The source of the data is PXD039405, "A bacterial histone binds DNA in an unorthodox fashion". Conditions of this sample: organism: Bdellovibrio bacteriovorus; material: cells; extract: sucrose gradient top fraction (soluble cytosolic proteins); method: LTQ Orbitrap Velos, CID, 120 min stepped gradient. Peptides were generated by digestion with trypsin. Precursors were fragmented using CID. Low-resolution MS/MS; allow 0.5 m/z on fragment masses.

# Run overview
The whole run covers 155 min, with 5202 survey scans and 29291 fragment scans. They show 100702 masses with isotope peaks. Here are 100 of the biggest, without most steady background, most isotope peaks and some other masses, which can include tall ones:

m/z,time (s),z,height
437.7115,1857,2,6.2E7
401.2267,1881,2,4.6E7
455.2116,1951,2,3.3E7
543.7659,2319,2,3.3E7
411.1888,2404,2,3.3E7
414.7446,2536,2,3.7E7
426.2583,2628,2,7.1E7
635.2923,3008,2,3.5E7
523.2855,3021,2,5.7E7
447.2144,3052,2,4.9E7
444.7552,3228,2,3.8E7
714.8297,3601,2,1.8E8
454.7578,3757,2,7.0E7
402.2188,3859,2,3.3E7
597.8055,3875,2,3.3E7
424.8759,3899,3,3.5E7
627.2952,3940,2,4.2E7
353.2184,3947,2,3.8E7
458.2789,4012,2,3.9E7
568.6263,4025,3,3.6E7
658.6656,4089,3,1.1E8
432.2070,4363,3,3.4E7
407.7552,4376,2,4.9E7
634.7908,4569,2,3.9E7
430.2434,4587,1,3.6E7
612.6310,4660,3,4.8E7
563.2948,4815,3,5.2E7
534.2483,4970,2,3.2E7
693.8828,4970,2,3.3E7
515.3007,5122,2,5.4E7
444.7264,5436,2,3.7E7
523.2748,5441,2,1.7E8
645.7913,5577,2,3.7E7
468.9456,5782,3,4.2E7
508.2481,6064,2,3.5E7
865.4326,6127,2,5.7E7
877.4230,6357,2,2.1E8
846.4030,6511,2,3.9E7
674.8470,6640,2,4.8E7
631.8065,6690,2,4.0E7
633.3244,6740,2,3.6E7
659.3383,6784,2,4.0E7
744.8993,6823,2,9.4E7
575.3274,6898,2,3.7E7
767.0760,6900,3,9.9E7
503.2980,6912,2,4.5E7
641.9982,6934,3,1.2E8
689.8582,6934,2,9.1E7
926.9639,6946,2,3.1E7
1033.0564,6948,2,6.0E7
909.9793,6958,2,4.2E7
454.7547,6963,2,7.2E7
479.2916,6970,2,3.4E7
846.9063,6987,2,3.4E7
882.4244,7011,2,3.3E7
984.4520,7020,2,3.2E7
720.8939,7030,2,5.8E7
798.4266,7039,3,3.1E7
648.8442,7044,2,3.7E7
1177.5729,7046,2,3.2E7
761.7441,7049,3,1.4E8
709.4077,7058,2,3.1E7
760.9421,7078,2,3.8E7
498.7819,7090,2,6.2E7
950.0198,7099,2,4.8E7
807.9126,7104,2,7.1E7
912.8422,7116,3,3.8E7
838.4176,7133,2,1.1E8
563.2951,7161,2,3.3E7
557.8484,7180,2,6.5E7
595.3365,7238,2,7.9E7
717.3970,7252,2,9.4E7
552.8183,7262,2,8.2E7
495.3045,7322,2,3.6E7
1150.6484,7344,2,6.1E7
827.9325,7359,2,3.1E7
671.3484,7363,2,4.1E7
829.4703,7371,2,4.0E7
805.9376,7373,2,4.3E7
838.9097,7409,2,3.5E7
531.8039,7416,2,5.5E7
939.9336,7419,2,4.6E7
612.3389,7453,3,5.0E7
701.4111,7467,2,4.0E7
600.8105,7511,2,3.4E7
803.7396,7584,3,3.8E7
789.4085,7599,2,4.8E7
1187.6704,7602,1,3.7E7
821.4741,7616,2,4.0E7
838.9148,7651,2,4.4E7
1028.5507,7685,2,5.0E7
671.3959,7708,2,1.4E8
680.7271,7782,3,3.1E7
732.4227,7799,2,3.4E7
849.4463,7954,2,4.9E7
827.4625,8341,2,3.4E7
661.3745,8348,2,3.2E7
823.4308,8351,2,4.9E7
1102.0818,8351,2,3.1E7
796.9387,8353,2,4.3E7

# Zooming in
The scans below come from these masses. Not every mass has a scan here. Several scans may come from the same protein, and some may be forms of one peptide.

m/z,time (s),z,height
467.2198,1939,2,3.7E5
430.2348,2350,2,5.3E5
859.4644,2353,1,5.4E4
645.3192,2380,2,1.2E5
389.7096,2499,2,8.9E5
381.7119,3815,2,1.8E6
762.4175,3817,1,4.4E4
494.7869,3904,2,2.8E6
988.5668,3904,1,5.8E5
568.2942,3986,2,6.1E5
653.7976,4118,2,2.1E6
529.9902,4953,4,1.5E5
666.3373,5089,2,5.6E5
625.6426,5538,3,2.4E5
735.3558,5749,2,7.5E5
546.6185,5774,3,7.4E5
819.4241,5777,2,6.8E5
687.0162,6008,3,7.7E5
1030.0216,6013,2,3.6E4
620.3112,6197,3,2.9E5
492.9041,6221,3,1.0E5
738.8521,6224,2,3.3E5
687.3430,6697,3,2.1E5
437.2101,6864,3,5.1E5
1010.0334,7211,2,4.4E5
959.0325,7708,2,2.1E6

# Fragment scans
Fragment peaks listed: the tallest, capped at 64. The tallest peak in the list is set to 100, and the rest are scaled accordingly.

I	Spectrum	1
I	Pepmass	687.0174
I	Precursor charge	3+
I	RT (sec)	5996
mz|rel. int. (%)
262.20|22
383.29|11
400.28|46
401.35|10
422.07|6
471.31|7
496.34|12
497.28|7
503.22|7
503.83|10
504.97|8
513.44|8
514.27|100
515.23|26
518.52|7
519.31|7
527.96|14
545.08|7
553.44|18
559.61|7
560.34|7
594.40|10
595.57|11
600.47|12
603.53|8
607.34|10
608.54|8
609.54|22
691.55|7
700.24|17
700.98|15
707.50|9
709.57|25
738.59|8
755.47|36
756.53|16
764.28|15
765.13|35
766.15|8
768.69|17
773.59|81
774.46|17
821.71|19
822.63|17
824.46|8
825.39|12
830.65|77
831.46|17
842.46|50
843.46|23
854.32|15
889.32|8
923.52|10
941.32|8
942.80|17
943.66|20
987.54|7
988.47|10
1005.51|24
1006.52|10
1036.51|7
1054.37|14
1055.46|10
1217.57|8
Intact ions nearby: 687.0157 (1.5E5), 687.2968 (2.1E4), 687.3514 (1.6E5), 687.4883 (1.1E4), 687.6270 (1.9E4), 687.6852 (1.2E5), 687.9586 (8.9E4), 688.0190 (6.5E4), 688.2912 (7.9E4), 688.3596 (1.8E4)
Ions assigned:
| m/z | ion |
|---|---|
| 400.28 | y3 +PQR |
| 514.27 | y4 +N |
| 755.47 | y6 +IQ |
| 842.46 | y7 +S |
| 1005.51 | y8 +Y |
| 503.22 | y8(2+) |
| 603.53 | y10(2+) +SL |
| 707.50 | b7 |
| 854.32 | b8 +F |
| 941.32 | b9 +S |
| 471.31 | b9(2+) |
| 527.96 | b10(2+) +L |
| 1217.57 | b11 +Y |
| 609.54 | b11(2+) |
| 709.57 | b13(2+) +SI |
| 773.59 | b14(2+) +Q |
| 830.65 | b15(2+) +N |
| 496.34 | y4-18 |
| 824.46 | y7-18 |
| 825.39 | y7-17 |
| 987.54 | y8-18 |
| 988.47 | y8-17 |
| 594.40 | y10-18(2+) |
| 1036.51 | b10-18 |
| 600.47 | b11-18(2+) |
| 401.35 | y3 M+1 |
| 515.23 | y4 M+1 |
| 756.53 | y6 M+1 |
| 843.46 | y7 M+1 |
| 1006.52 | y8 M+1 |
Ranking:
1) AVHNGVEFSLYSIQNPQR, near certain, 99%
Source protein: Putative lactoylglutathione lyase (Bd2520, Q6MK89)

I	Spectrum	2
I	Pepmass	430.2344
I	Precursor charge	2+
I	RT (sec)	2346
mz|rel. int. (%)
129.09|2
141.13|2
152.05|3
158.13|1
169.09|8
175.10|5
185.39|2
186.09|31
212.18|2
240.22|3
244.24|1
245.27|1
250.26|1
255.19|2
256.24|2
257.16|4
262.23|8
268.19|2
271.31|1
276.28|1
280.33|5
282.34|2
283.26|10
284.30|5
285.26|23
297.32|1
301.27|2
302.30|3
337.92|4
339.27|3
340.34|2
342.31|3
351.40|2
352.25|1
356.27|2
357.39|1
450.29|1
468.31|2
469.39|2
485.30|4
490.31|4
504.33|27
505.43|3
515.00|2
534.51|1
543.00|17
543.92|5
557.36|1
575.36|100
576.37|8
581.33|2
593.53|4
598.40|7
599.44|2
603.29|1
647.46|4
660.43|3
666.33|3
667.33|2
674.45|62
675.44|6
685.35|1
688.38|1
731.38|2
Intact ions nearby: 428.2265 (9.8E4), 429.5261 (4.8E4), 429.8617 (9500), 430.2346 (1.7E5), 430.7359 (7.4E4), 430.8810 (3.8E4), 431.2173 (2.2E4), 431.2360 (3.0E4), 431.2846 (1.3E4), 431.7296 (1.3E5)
Ions assigned:
| m/z | ion |
|---|---|
| 175.10 | y1 +R |
| 262.23 | y2 +S |
| 504.33 | y4 +EL |
| 575.36 | y5 +A |
| 674.45 | y6 +V |
| 337.92 | y6(2+) |
| 186.09 | b2 +GQ |
| 285.26 | b3 +V |
| 485.30 | b5 +AE |
| 598.40 | b6 +L |
| 169.09 | b2-17 |
| 268.19 | b3-17 |
| 339.27 | b4-17 |
| 468.31 | b5-17 |
| 257.16 | a3 |
| 505.43 | y4 M+1 |
| 576.37 | y5 M+1 |
| 599.44 | b6 M+1 |
| 675.44 | y6 M+1 |
Ranking:
1) GQVAELSR, near certain, 99%
Source protein: 2-dehydro-3-deoxyphosphooctonate aldolase (kdsA, P61653)

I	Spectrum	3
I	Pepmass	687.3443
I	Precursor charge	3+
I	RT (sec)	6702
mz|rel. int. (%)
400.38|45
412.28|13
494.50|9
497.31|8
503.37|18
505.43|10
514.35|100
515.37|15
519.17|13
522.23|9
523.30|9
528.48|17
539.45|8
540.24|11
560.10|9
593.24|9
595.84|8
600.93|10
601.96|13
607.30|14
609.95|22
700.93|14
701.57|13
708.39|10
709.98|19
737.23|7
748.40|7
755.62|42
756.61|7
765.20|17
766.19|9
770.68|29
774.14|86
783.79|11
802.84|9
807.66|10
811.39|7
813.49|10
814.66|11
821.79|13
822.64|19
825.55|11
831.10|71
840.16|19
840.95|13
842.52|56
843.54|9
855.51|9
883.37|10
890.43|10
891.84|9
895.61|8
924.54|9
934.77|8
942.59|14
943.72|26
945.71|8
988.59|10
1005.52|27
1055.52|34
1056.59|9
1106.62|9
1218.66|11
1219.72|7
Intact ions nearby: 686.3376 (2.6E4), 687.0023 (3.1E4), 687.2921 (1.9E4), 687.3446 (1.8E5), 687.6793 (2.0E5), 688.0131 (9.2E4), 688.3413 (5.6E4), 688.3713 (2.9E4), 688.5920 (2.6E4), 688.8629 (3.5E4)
Relative to scan 1, the neutral mass is about 0.98 Da heavier. Recurring here: that scan's b13(2+), b15(2+), y3, y4, y6, y7, y8 and y8(2+).
Ions assigned:
| m/z | ion |
|---|---|
| 400.38 | y3 +PQR |
| 514.35 | y4 +N |
| 755.62 | y6 +IQ |
| 842.52 | y7 +S |
| 1005.52 | y8 +Y |
| 503.37 | y8(2+) |
| 560.10 | y9(2+) +L |
| 945.71 | y16(2+) |
| 708.39 | b7 |
| 855.51 | b8 +F |
| 942.59 | b9 +S |
| 1055.52 | b10 +L |
| 528.48 | b10(2+) |
| 1218.66 | b11 +Y |
| 609.95 | b11(2+) |
| 709.98 | b13(2+) +SI |
| 774.14 | b14(2+) +Q |
| 831.10 | b15(2+) +N |
| 943.72 | b17(2+) +PQ |
| 497.31 | y4-17 |
| 988.59 | y8-17 |
| 515.37 | y4 M+1 |
| 756.61 | y6 M+1 |
| 843.54 | y7 M+1 |
| 1056.59 | b10 M+1 |
| 1219.72 | b11 M+1 |
Ranking:
1) AVHN(deam)GVEFSLYSIQNPQR, very likely, 90%
Source protein: Putative lactoylglutathione lyase (Bd2520, Q6MK89)

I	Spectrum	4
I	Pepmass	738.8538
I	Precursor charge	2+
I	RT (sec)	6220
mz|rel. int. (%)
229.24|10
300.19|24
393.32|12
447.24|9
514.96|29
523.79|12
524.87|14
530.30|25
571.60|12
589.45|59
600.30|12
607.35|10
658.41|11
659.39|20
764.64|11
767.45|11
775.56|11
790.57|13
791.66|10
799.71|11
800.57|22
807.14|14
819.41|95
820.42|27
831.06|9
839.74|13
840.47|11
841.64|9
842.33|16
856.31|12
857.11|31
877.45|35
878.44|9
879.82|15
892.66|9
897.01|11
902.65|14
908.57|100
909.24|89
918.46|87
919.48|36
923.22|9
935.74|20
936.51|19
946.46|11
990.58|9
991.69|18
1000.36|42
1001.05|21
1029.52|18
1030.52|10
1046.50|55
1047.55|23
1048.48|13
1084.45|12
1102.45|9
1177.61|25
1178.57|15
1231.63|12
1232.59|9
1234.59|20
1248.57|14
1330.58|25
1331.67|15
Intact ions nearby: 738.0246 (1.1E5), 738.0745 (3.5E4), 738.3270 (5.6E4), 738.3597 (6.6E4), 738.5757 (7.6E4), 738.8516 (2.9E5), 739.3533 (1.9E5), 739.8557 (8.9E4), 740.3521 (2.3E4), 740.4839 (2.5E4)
Ions assigned:
| m/z | ion |
|---|---|
| 393.32 | y3 +FVK |
| 530.30 | y4 +H |
| 659.39 | y5 +E |
| 819.41 | y6 +C(cam) |
| 918.46 | y7 +V |
| 1046.50 | y8 +Q |
| 523.79 | y8(2+) |
| 1177.61 | y9 +M |
| 589.45 | y9(2+) |
| 1248.57 | y10 +A |
| 300.19 | b3 +DLA |
| 658.41 | b6 +MQV |
| 1084.45 | b9 +C(cam)EH |
| 1231.63 | b10 +F |
| 1330.58 | b11 +V |
| 1029.52 | y8-17 |
| 229.24 | b2 or y2-17 |
| 820.42 | y6 M+1 |
| 919.48 | y7 M+1 |
| 1030.52 | y8-17 M+1 |
| 1047.55 | y8 M+1 |
| 1178.57 | y9 M+1 |
| 1232.59 | b10 M+1 |
| 1331.67 | b11 M+1 |
Ranking:
1) DLAMQVC(cam)EHFVK, near certain, 99%
Source protein: 2-dehydro-3-deoxyphosphooctonate aldolase (kdsA, P61653)

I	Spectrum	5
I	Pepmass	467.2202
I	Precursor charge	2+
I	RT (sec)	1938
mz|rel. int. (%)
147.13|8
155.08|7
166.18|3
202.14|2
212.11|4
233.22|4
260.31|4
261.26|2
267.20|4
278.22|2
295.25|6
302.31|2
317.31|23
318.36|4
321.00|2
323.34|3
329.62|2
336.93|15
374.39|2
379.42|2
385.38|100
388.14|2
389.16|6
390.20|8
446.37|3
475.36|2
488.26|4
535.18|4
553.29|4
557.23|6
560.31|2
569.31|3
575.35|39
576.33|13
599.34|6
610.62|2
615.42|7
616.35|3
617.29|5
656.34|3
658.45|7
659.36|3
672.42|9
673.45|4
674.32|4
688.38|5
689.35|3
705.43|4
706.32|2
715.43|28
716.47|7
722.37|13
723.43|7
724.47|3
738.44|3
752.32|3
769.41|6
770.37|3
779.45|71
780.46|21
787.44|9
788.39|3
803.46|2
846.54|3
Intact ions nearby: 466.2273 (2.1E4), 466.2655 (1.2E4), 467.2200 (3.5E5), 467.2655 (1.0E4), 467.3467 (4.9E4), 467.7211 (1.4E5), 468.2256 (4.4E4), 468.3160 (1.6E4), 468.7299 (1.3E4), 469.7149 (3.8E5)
Ions assigned:
| m/z | ion |
|---|---|
| 147.13 | y1 +K |
| 260.31 | y2 +L |
| 317.31 | y3 +G |
| 446.37 | y4 +E |
| 575.35 | y5 +E |
| 722.37 | y6 +M(ox) |
| 779.45 | y7 +G |
| 390.20 | y7(2+) |
| 155.08 | b2 +GP |
| 212.11 | b3 +G |
| 488.26 | b5 +M(ox)E |
| 617.29 | b6 +E |
| 674.32 | b7 +G |
| 787.44 | b8 +L |
| 599.34 | b6-18 |
| 656.34 | b7-18 |
| 769.41 | b8-18 |
| 576.33 | y5 M+1 |
| 723.43 | y6 M+1 |
| 770.37 | b8-18 M+1 |
| 780.46 | y7 M+1 |
| 788.39 | b8 M+1 |
Ranking:
1) GPGM(ox)EEGLK, near certain, 99%
Source protein: 2-dehydro-3-deoxyphosphooctonate aldolase (kdsA, P61653)

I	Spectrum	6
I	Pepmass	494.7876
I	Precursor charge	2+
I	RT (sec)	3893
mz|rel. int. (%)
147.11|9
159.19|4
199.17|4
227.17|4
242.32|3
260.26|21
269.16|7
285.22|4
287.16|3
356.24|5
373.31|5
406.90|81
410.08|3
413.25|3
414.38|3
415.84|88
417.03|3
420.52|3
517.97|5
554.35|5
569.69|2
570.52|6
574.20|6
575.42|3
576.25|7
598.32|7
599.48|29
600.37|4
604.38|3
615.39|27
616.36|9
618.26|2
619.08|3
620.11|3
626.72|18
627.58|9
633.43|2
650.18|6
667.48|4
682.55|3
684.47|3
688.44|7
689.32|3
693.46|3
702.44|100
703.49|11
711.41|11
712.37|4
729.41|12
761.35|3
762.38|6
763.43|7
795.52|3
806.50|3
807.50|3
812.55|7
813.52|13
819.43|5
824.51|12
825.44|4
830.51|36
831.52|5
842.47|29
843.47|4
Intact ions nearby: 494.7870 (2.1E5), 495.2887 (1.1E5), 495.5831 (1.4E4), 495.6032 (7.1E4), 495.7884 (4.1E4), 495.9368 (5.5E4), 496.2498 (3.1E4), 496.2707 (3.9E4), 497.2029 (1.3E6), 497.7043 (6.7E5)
Ions assigned:
| m/z | ion |
|---|---|
| 147.11 | y1 +K |
| 260.26 | y2 +I |
| 373.31 | y3 +L |
| 615.39 | y5 +EL |
| 702.44 | y6 +S |
| 830.51 | y7 +Q |
| 415.84 | y7(2+) |
| 159.19 | b2 +GT |
| 287.16 | b3 +Q |
| 729.41 | b7 |
| 842.47 | b8 +I |
| 684.47 | y6-18 |
| 812.55 | y7-18 |
| 813.52 | y7-17 |
| 406.90 | y7-18(2+) |
| 269.16 | b3-18 |
| 711.41 | b7-18 |
| 824.51 | b8-18 |
| 703.49 | y6 M+1 |
| 831.52 | y7 M+1 |
| 843.47 | b8 M+1 |
Ranking:
1) GTQSELLIK, near certain, 99%
Source protein: Adenylate kinase (adk, P61115)

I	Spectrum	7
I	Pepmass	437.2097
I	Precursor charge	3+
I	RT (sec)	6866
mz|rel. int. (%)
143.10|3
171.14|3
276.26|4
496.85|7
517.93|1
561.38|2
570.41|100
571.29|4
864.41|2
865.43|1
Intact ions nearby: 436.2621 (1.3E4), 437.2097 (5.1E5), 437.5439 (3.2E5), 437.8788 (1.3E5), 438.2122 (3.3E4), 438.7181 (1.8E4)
Ions assigned:
| m/z | ion |
|---|---|
| 276.26 | y2 +EK |
| 496.85 | y9(2+) |
| 570.41 | y10(2+) +F |
| 171.14 | b2 +GL |
| 143.10 | a2 |
Ranking:
1) GLFNSGSWGQEK, likely, 75%
2) something unlisted, long shot, 25%
Source protein: Sphingomyelinase C (sph, A0AAQ1NYQ1, Leptospira interrogans), if the peptide is right

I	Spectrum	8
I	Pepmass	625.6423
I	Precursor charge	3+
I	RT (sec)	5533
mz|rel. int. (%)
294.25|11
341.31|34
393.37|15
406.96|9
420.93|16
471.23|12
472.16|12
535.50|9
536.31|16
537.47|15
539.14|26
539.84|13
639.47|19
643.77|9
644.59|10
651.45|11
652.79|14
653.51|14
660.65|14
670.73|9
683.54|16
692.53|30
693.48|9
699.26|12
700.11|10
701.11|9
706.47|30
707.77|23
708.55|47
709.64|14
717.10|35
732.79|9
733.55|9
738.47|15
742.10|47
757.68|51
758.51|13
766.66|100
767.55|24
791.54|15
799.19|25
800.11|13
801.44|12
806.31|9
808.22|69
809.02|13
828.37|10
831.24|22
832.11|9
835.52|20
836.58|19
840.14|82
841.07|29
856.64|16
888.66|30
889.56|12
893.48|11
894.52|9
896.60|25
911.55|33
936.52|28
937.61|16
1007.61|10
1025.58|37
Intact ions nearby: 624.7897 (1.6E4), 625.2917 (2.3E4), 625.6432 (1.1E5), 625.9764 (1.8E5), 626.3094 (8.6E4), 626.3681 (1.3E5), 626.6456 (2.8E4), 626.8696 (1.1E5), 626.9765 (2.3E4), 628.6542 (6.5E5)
Ions assigned:
| m/z | ion |
|---|---|
| 294.25 | y2 +FK |
| 393.37 | y3 +V |
| 706.47 | y6 +ALE |
| 835.52 | y7 +E |
| 936.52 | y8 +T |
| 652.79 | y11(2+) +C(cam)AH |
| 717.10 | y12(2+) +Q |
| 766.66 | y13(2+) +V |
| 840.14 | y14(2+) +M(ox) |
| 888.66 | y15(2+) +P |
| 742.10 | b13(2+) |
| 791.54 | b14(2+) +V |
| 937.61 | y8 M+1 |
Ranking:
1) VPM(ox)VQC(cam)AHTEALEVFK, near certain, 99%
Source protein: Cytidine/deoxycytidylate deaminase family protein (Bd0085, Q6MRJ4)

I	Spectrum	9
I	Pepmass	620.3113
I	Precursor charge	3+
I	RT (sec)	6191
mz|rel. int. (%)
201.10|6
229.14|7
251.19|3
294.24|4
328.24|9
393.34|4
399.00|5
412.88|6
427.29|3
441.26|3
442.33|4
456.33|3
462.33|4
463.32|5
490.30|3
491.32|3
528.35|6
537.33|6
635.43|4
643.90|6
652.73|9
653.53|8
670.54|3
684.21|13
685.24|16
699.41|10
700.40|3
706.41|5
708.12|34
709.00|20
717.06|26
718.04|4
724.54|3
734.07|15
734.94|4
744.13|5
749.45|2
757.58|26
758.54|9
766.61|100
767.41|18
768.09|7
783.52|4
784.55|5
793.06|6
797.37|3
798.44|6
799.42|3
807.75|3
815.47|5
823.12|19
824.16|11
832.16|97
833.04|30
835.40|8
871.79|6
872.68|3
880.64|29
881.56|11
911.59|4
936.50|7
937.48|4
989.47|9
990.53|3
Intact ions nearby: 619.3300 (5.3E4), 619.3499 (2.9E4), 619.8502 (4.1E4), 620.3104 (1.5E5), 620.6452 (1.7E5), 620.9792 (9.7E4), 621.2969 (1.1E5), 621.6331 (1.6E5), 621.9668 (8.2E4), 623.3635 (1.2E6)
Relative to scan 8, this peptide measures about 15.99 Da lighter. The peaks in common include scan 8's y2, y3, y6, y7, y8, y11(2+), y12(2+) and y13(2+). Shifted by that mass, divided by the ion's charge: that scan's b13(2+) to 734.07, b14(2+) to 783.52, y14(2+) to 832.16, y15(2+) to 880.64.
Ions assigned:
| m/z | ion |
|---|---|
| 294.24 | y2 +FK |
| 393.34 | y3 +V |
| 635.43 | y5 +LE |
| 706.41 | y6 +A |
| 835.40 | y7 +E |
| 936.50 | y8 +T |
| 652.73 | y11(2+) +C(cam)AH |
| 717.06 | y12(2+) +Q |
| 766.61 | y13(2+) +V |
| 832.16 | y14(2+) +M |
| 880.64 | y15(2+) +P |
| 328.24 | b3 +VPM |
| 427.29 | b4 +V |
| 462.33 | b8(2+) |
| 734.07 | b13(2+) |
| 783.52 | b14(2+) +V |
| 708.12 | y12-18(2+) |
| 757.58 | y13-18(2+) |
| 823.12 | y14-18(2+) |
| 937.48 | y8 M+1 |
Ranking:
1) VPMVQC(cam)AHTEALEVFK, near certain, 99%
Source protein: Cytidine/deoxycytidylate deaminase family protein (Bd0085, Q6MRJ4)

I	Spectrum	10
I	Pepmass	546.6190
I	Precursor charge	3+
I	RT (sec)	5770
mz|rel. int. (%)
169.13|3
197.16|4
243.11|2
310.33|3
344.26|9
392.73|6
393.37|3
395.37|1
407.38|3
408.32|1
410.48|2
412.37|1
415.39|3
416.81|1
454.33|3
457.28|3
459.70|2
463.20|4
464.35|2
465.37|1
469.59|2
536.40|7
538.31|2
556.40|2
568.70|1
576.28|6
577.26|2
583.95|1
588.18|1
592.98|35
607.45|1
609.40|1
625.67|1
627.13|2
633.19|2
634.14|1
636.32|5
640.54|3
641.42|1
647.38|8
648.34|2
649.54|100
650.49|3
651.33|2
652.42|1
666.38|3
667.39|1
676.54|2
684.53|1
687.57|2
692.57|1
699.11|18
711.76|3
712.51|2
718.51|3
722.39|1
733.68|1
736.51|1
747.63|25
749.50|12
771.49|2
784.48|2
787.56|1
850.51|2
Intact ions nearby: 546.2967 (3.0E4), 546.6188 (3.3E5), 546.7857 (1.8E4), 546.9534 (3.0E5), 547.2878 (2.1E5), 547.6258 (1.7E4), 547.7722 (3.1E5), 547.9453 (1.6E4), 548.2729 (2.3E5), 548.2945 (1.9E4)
Ions assigned:
| m/z | ion |
|---|---|
| 463.20 | y3 +QC(cam)R |
| 576.28 | y4 +L |
| 647.38 | y5 +A |
| 784.48 | y6 +H |
| 392.73 | y6(2+) |
| 536.40 | y9(2+) +DAT |
| 592.98 | y10(2+) +L |
| 649.54 | y11(2+) +I |
| 699.11 | y12(2+) +V |
| 747.63 | y13(2+) +P |
| 454.33 | b5 |
| 577.26 | y4 M+1 |
| 648.34 | y5 M+1 |
Ranking:
1) GSPVILDATHALQC(cam)R, near certain, 99%
Source protein: 2-dehydro-3-deoxyphosphooctonate aldolase (kdsA, P61653)

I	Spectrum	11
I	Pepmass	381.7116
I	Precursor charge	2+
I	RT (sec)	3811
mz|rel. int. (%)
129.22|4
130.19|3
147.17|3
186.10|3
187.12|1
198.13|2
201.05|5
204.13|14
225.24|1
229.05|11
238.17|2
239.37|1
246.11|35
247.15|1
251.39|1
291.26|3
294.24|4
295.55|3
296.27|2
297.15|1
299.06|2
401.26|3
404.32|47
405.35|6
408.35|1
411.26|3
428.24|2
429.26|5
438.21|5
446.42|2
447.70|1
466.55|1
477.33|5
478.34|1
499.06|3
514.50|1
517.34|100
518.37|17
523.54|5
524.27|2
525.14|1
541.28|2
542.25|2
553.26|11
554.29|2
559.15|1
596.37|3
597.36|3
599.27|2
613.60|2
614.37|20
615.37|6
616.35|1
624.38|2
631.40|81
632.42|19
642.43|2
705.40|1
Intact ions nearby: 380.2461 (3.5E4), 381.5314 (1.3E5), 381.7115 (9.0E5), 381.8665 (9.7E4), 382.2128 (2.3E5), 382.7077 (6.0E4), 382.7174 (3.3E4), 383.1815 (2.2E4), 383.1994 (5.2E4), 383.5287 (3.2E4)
Ions assigned:
| m/z | ion |
|---|---|
| 147.17 | y1 +K |
| 204.13 | y2 +G |
| 404.32 | y4 +SI |
| 517.34 | y5 +L |
| 631.40 | y6 +N |
| 246.11 | b2 +MN |
| 129.22 | y1-18 |
| 186.10 | y2-18 |
| 614.37 | y6-17 |
| 229.05 | b2-17 |
| 428.24 | b4-18 |
| 429.26 | b4-17 |
| 541.28 | b5-18 |
| 405.35 | y4 M+1 |
| 518.37 | y5 M+1 |
| 615.37 | y6-17 M+1 |
| 632.42 | y6 M+1 |
Ranking:
1) MNLSIGK, near certain, 99%
Source protein: Adenylate kinase (adk, P61115)

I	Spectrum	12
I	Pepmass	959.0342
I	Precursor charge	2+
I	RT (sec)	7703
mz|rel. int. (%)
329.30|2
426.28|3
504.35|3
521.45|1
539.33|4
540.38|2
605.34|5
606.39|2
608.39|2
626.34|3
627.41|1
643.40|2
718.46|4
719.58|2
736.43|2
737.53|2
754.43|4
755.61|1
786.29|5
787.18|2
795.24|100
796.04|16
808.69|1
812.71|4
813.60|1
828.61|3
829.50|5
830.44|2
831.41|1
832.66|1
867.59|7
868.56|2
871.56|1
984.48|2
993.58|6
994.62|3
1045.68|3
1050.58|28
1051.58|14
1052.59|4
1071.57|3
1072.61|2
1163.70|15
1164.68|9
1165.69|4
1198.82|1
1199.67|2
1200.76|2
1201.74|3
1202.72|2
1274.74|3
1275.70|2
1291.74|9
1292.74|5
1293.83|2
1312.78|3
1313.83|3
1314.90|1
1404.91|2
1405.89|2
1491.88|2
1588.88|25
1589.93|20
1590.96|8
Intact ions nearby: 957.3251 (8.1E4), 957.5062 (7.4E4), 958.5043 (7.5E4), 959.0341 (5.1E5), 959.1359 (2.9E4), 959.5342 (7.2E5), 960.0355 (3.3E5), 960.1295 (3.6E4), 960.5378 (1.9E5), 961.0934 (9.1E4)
Ions assigned:
| m/z | ion |
|---|---|
| 504.35 | y4 |
| 605.34 | y5 +T |
| 718.46 | y6 +I |
| 993.58 | y8 +FK |
| 1050.58 | y9 +G |
| 1163.70 | y10 +L |
| 1291.74 | y11 +Q |
| 1404.91 | y12 +L |
| 1588.88 | y14 +PS |
| 795.24 | y14(2+) |
| 426.28 | b4 |
| 626.34 | b6 +SL |
| 754.43 | b7 +Q |
| 867.59 | b8 +L |
| 1071.57 | b10 +GF |
| 1199.67 | b11 +K |
| 1312.78 | b12 +I |
| 828.61 | y7-18 |
| 829.50 | y7-17 |
| 1274.74 | y11-17 |
| 608.39 | b6-18 |
| 736.43 | b7-18 |
| 606.39 | y5 M+1 |
| 627.41 | b6 M+1 |
| 719.58 | y6 M+1 |
| 755.61 | b7 M+1 |
| 830.44 | y7-17 M+1 |
| 868.56 | b8 M+1 |
| 994.62 | y8 M+1 |
| 1051.58 | y9 M+1 |
| 1072.61 | b10 M+1 |
| 1164.68 | y10 M+1 |
| 1275.70 | y11-17 M+1 |
| 1292.74 | y11 M+1 |
| 1405.89 | y12 M+1 |
| 1589.93 | y14 M+1 |
Ranking:
1) SQIPSLQLGFKITDLEK, near certain, 99%
Source protein: a variant or close relative of Putative lactoylglutathione lyase (Bd2520, Q6MK89)

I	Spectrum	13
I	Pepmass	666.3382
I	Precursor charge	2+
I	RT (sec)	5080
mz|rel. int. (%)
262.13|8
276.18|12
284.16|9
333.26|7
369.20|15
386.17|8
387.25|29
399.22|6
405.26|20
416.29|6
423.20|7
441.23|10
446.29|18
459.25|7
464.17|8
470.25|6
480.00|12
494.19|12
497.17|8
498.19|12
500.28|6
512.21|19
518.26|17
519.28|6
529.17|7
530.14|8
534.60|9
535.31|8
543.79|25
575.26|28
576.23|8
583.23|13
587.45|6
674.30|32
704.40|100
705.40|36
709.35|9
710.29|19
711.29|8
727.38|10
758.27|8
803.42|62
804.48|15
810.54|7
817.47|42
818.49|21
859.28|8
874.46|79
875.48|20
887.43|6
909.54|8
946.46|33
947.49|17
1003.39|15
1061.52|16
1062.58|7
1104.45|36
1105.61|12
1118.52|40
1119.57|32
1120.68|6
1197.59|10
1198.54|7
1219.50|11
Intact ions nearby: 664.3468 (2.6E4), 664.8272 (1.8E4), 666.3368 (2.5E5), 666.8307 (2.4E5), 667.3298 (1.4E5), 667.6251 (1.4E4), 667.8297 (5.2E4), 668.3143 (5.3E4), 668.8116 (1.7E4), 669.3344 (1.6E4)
Ions assigned: nothing assigned
Ranking: no peptide assigned

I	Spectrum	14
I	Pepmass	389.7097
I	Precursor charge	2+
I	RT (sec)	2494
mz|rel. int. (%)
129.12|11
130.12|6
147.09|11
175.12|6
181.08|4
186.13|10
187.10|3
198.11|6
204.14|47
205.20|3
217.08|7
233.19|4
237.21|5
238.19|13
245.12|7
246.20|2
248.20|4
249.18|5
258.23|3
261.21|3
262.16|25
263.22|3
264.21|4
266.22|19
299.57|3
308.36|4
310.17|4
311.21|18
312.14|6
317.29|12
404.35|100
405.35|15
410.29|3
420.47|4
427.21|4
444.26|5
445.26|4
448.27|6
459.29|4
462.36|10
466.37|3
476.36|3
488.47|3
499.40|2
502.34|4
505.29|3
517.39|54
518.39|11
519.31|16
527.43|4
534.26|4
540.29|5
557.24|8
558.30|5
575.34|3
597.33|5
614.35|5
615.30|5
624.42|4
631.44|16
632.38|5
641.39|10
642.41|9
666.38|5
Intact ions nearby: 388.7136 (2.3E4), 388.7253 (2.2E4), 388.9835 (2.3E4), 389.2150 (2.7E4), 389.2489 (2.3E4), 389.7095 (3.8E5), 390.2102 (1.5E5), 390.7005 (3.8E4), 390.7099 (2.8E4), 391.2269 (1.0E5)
Against scan 11, the neutral mass is about 16.00 Da heavier. Recurring here: scan 11's y1, y2, y4, y5 and y6. Moved by the same mass: that scan's b2 to 262.16.
Ions assigned:
| m/z | ion |
|---|---|
| 147.09 | y1 +K |
| 204.14 | y2 +G |
| 317.29 | y3 +I |
| 404.35 | y4 +S |
| 517.39 | y5 +L |
| 631.44 | y6 +N |
| 262.16 | b2 +M(ox)N |
| 462.36 | b4 +LS |
| 575.34 | b5 +I |
| 632.38 | b6 +G |
| 129.12 | y1-18 |
| 186.13 | y2-18 |
| 499.40 | y5-18 |
| 245.12 | b2-17 |
| 444.26 | b4-18 |
| 557.24 | b5-18 |
| 405.35 | y4 M+1 |
| 518.39 | y5 M+1 |
Ranking:
1) M(ox)NLSIGK, near certain, 99%
Source protein: Adenylate kinase (adk, P61115)

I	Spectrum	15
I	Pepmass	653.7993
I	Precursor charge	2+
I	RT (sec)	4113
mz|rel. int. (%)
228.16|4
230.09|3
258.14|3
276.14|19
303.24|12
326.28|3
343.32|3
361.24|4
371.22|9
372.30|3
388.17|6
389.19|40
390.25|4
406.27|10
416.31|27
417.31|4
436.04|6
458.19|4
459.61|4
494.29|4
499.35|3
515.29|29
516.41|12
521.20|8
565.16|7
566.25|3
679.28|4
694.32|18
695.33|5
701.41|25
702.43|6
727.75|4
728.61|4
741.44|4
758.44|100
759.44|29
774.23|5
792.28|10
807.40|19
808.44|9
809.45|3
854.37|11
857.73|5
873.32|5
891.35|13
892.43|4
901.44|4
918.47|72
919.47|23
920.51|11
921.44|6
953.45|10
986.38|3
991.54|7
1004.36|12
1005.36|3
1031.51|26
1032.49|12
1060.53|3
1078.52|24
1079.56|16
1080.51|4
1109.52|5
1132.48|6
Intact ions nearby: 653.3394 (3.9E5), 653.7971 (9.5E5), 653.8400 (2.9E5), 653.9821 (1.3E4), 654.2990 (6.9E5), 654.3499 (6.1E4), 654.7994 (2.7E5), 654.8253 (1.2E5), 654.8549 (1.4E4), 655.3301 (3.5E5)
Ions assigned:
| m/z | ion |
|---|---|
| 303.24 | y2 +QR |
| 416.31 | y3 +I |
| 515.29 | y4 +V |
| 701.41 | y6 +GE |
| 758.44 | y7 +G |
| 918.47 | y8 +C(cam) |
| 1031.51 | y9 +L |
| 276.14 | b2 +C(cam)D |
| 389.19 | b3 +L |
| 792.28 | b7 |
| 891.35 | b8 +V |
| 1004.36 | b9 +I |
| 1132.48 | b10 +Q |
| 741.44 | y7-17 |
| 901.44 | y8-17 |
| 258.14 | b2-18 |
| 371.22 | b3-18 |
| 774.23 | b7-18 |
| 873.32 | b8-18 |
| 986.38 | b9-18 |
| 361.24 | a3 |
| 521.20 | a4 |
| 390.25 | b3 M+1 |
| 417.31 | y3 M+1 |
| 702.43 | y6 M+1 |
| 759.44 | y7 M+1 |
| 892.43 | b8 M+1 |
| 919.47 | y8 M+1 |
| 1005.36 | b9 M+1 |
| 1032.49 | y9 M+1 |
Ranking:
1) C(cam)DLC(cam)GGEVIQR, near certain, 99%
Source protein: Adenylate kinase (adk, P61115)

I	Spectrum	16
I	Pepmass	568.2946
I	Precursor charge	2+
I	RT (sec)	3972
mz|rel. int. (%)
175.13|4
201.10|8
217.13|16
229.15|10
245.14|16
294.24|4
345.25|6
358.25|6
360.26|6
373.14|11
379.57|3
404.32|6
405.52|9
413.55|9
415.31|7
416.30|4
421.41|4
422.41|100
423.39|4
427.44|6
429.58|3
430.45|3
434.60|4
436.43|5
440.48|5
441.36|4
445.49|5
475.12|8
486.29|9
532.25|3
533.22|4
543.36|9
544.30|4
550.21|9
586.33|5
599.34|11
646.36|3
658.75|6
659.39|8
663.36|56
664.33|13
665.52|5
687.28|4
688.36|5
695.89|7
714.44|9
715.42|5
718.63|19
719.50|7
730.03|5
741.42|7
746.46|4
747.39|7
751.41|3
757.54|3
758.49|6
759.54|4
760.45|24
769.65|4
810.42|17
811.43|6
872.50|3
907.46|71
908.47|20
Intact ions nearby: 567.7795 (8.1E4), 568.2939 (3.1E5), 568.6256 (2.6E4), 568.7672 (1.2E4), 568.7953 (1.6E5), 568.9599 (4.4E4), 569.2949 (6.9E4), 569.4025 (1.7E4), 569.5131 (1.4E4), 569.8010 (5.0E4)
Ions assigned:
| m/z | ion |
|---|---|
| 294.24 | y2 +M(ox)K |
| 422.41 | y3 +Q |
| 550.21 | y4 +Q |
| 663.36 | y5 +L |
| 810.42 | y6 +F |
| 907.46 | y7 +P |
| 229.15 | b2 +VE |
| 586.33 | b5 +PFL |
| 714.44 | b6 +Q |
| 532.25 | y4-18 |
| 533.22 | y4-17 |
| 646.36 | y5-17 |
| 201.10 | a2 |
| 423.39 | y3 M+1 |
| 664.33 | y5 M+1 |
| 715.42 | b6 M+1 |
| 811.43 | y6 M+1 |
| 908.47 | y7 M+1 |
Ranking:
1) VEPFLQQM(ox)K, near certain, 99%
Source protein: 2-dehydro-3-deoxyphosphooctonate aldolase (kdsA, P61653)

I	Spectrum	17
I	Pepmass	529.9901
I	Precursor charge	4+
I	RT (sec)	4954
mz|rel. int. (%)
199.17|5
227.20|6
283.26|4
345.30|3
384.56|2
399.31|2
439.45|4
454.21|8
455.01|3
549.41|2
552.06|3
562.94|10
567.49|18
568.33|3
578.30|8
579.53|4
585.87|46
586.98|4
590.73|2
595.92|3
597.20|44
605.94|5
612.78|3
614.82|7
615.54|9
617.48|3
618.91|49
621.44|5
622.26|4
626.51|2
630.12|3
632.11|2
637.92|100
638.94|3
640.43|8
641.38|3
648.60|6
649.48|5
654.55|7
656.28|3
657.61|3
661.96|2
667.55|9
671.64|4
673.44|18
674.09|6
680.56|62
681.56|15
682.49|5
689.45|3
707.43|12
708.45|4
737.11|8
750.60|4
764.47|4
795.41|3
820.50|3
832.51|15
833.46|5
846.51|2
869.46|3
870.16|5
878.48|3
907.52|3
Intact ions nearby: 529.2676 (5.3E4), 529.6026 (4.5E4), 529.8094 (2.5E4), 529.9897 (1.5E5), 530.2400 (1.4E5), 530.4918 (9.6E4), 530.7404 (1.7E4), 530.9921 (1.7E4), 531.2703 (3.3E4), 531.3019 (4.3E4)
Ions assigned: nothing assigned
Ranking: not identified

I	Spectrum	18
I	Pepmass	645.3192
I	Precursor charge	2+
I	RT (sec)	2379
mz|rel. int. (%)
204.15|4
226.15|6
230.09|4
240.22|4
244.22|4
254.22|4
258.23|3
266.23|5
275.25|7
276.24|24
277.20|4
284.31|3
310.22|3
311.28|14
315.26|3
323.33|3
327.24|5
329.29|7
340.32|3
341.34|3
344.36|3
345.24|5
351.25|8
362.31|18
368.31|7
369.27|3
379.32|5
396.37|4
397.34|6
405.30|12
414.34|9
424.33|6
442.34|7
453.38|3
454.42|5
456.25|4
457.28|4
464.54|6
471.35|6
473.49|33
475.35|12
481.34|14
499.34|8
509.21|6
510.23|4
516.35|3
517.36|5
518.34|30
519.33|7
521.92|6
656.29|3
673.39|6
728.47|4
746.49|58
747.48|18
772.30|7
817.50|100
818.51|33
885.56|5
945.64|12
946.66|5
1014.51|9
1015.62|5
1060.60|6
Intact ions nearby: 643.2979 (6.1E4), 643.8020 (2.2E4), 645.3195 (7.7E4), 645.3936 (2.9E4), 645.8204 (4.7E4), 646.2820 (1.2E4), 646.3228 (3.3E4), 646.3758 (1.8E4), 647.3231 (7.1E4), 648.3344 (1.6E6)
Ions assigned:
| m/z | ion |
|---|---|
| 276.24 | y2 +TR |
| 405.30 | y3 +E |
| 518.34 | y4 +I |
| 746.49 | y6 +EV |
| 817.50 | y7 +A |
| 945.64 | y8 +K |
| 473.49 | y8(2+) |
| 1060.60 | y9 +D |
| 230.09 | b2 +ND |
| 345.24 | b3 +D |
| 673.39 | b6 +KAE |
| 885.56 | b8 +VI |
| 1014.51 | b9 +E |
| 258.23 | y2-18 |
| 728.47 | y6-18 |
| 327.24 | b3-18 |
| 456.25 | b4-17 |
| 656.29 | b6-17 |
| 516.35 | a5 |
| 519.33 | y4 M+1 |
| 747.48 | y6 M+1 |
| 818.51 | y7 M+1 |
| 946.66 | y8 M+1 |
| 1015.62 | b9 M+1 |
Ranking:
1) NDDKAEVIETR, near certain, 99%
Source protein: Adenylate kinase (adk, P61115)

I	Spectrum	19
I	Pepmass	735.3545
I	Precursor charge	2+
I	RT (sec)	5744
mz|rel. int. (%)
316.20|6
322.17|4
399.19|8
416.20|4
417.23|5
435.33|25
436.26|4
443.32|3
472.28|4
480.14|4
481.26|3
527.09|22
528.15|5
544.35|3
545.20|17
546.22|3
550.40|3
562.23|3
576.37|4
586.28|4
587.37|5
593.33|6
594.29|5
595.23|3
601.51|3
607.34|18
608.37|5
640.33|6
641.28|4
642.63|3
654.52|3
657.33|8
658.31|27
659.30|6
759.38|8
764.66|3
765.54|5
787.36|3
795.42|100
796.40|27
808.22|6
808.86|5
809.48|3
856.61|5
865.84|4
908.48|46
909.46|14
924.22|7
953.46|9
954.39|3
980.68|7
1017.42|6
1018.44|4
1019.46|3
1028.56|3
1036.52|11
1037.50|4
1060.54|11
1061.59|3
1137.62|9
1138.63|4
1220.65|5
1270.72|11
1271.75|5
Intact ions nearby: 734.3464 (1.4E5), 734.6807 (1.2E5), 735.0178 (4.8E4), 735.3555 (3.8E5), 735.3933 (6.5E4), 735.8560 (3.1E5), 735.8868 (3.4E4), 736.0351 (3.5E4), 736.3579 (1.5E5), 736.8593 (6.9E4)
Ions assigned:
| m/z | ion |
|---|---|
| 322.17 | y2 +FR |
| 435.33 | y3 +L |
| 550.40 | y4 +D |
| 607.34 | y5 +G |
| 795.42 | y7 +ST |
| 908.48 | y8 +I |
| 1036.52 | y9 +Q |
| 1137.62 | y10 +T |
| 562.23 | b5 |
| 316.20 | b3-17 |
| 416.20 | b4-18 |
| 544.35 | b5-18 |
| 545.20 | b5-17 |
| 657.33 | b6-18 |
| 658.31 | b6-17 |
| 1017.42 | b10-18 |
| 436.26 | y3 M+1 |
| 546.22 | b5-17 M+1 |
| 608.37 | y5 M+1 |
| 659.30 | b6-17 M+1 |
| 796.40 | y7 M+1 |
| 909.46 | y8 M+1 |
| 1037.50 | y9 M+1 |
| 1138.63 | y10 M+1 |
Ranking:
1) QGM(ox)TQISTGDLFR, near certain, 99%
Source protein: Adenylate kinase (adk, P61115)

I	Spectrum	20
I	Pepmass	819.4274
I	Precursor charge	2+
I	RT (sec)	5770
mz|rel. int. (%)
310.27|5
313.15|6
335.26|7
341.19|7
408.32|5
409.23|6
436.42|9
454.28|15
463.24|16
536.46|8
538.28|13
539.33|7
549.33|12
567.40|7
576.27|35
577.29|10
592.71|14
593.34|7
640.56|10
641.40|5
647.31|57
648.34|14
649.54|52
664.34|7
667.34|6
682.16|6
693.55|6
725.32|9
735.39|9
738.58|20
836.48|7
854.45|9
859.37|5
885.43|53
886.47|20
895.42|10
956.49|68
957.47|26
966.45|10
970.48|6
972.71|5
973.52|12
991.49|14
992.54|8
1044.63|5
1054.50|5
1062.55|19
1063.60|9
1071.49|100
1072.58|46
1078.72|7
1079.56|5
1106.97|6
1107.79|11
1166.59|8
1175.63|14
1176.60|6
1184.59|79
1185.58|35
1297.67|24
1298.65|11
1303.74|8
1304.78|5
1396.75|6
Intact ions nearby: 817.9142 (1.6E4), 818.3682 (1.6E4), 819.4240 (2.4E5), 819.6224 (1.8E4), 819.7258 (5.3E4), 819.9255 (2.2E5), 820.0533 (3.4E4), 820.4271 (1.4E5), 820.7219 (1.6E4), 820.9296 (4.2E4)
The same neutral mass as scan 10, in a different charge state and at about the same time. The peaks in common include that scan's b5, y3, y4, y5, y9(2+), y10(2+) and y11(2+).
Ions assigned:
| m/z | ion |
|---|---|
| 335.26 | y2 +C(cam)R |
| 463.24 | y3 +Q |
| 576.27 | y4 +L |
| 647.31 | y5 +A |
| 885.43 | y7 +TH |
| 956.49 | y8 +A |
| 1071.49 | y9 +D |
| 536.46 | y9(2+) |
| 1184.59 | y10 +L |
| 592.71 | y10(2+) |
| 1297.67 | y11 +I |
| 649.54 | y11(2+) |
| 1396.75 | y12 +V |
| 341.19 | b4 |
| 454.28 | b5 +I |
| 567.40 | b6 +L |
| 854.45 | b9 +DAT |
| 991.49 | b10 +H |
| 1062.55 | b11 +A |
| 1175.63 | b12 +L |
| 1303.74 | b13 +Q |
| 1054.50 | y9-17 |
| 1166.59 | y10-18 |
| 640.56 | y11-18(2+) |
| 738.58 | y13-18(2+) |
| 549.33 | b6-18 |
| 664.34 | b7-18 |
| 735.39 | b8-18 |
| 836.48 | b9-18 |
| 973.52 | b10-18 |
| 1044.63 | b11-18 |
| 313.15 | a4 |
| 577.29 | y4 M+1 |
| 648.34 | y5 M+1 |
| 886.47 | y7 M+1 |
| 957.47 | y8 M+1 |
| 992.54 | b10 M+1 |
| 1063.60 | b11 M+1 |
| 1072.58 | y9 M+1 |
| 1176.60 | b12 M+1 |
| 1185.58 | y10 M+1 |
| 1298.65 | y11 M+1 |
| 1304.78 | b13 M+1 |
Ranking:
1) GSPVILDATHALQC(cam)R, near certain, 99%
Source protein: 2-dehydro-3-deoxyphosphooctonate aldolase (kdsA, P61653)

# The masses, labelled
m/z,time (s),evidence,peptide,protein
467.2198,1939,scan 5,GPGM(ox)EEGLK,kdsA
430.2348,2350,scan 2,GQVAELSR,kdsA
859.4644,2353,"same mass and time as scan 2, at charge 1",GQVAELSR,kdsA
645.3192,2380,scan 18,NDDKAEVIETR,adk
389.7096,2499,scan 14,M(ox)NLSIGK,adk
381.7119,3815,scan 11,MNLSIGK,adk
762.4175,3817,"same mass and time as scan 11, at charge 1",MNLSIGK,adk
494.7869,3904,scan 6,GTQSELLIK,adk
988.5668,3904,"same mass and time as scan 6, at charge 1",GTQSELLIK,adk
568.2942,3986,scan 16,VEPFLQQM(ox)K,kdsA
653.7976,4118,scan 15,C(cam)DLC(cam)GGEVIQR,adk
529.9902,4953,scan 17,no label,-
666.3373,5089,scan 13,no label,-
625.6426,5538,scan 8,VPM(ox)VQC(cam)AHTEALEVFK,Cytidine/deoxycytidylate deaminase family protein (Q6MRJ4)
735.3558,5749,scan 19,QGM(ox)TQISTGDLFR,adk
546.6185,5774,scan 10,GSPVILDATHALQC(cam)R,kdsA
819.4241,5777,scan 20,GSPVILDATHALQC(cam)R,kdsA
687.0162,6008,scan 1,AVHNGVEFSLYSIQNPQR,Putative lactoylglutathione lyase (Q6MK89)
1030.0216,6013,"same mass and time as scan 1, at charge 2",AVHNGVEFSLYSIQNPQR,Putative lactoylglutathione lyase (Q6MK89)
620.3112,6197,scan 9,VPMVQC(cam)AHTEALEVFK,Cytidine/deoxycytidylate deaminase family protein (Q6MRJ4)
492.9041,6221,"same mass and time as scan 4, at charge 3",DLAMQVC(cam)EHFVK,kdsA
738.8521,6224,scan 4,DLAMQVC(cam)EHFVK,kdsA
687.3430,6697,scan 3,AVHN(deam)GVEFSLYSIQNPQR,Putative lactoylglutathione lyase (Q6MK89)
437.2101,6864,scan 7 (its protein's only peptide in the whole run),GLFNSGSWGQEK (uncertain),"sph, if the peptide is right (rests on one peptide)"
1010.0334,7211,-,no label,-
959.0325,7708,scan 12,SQIPSLQLGFKITDLEK,a variant or close relative of Putative lactoylglutathione lyase (Q6MK89)

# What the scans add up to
- Scans 1, 3 and 12: 2 peptides of Putative lactoylglutathione lyase (Bd2520, Q6MK89) or of its close relatives.
- Scans 2, 4, 5, 10, 16 and 20: 5 peptides of 2-dehydro-3-deoxyphosphooctonate aldolase (kdsA, P61653). These scans cover residues 36-47, 75-83, 197-211, 223-230 and 264-272 of its 288 residues.
- Scans 6, 11, 14, 15, 18 and 19: 5 peptides of Adenylate kinase (adk, P61115). These scans cover residues 14-22, 24-36, 101-107 and 148-169 of its 211 residues.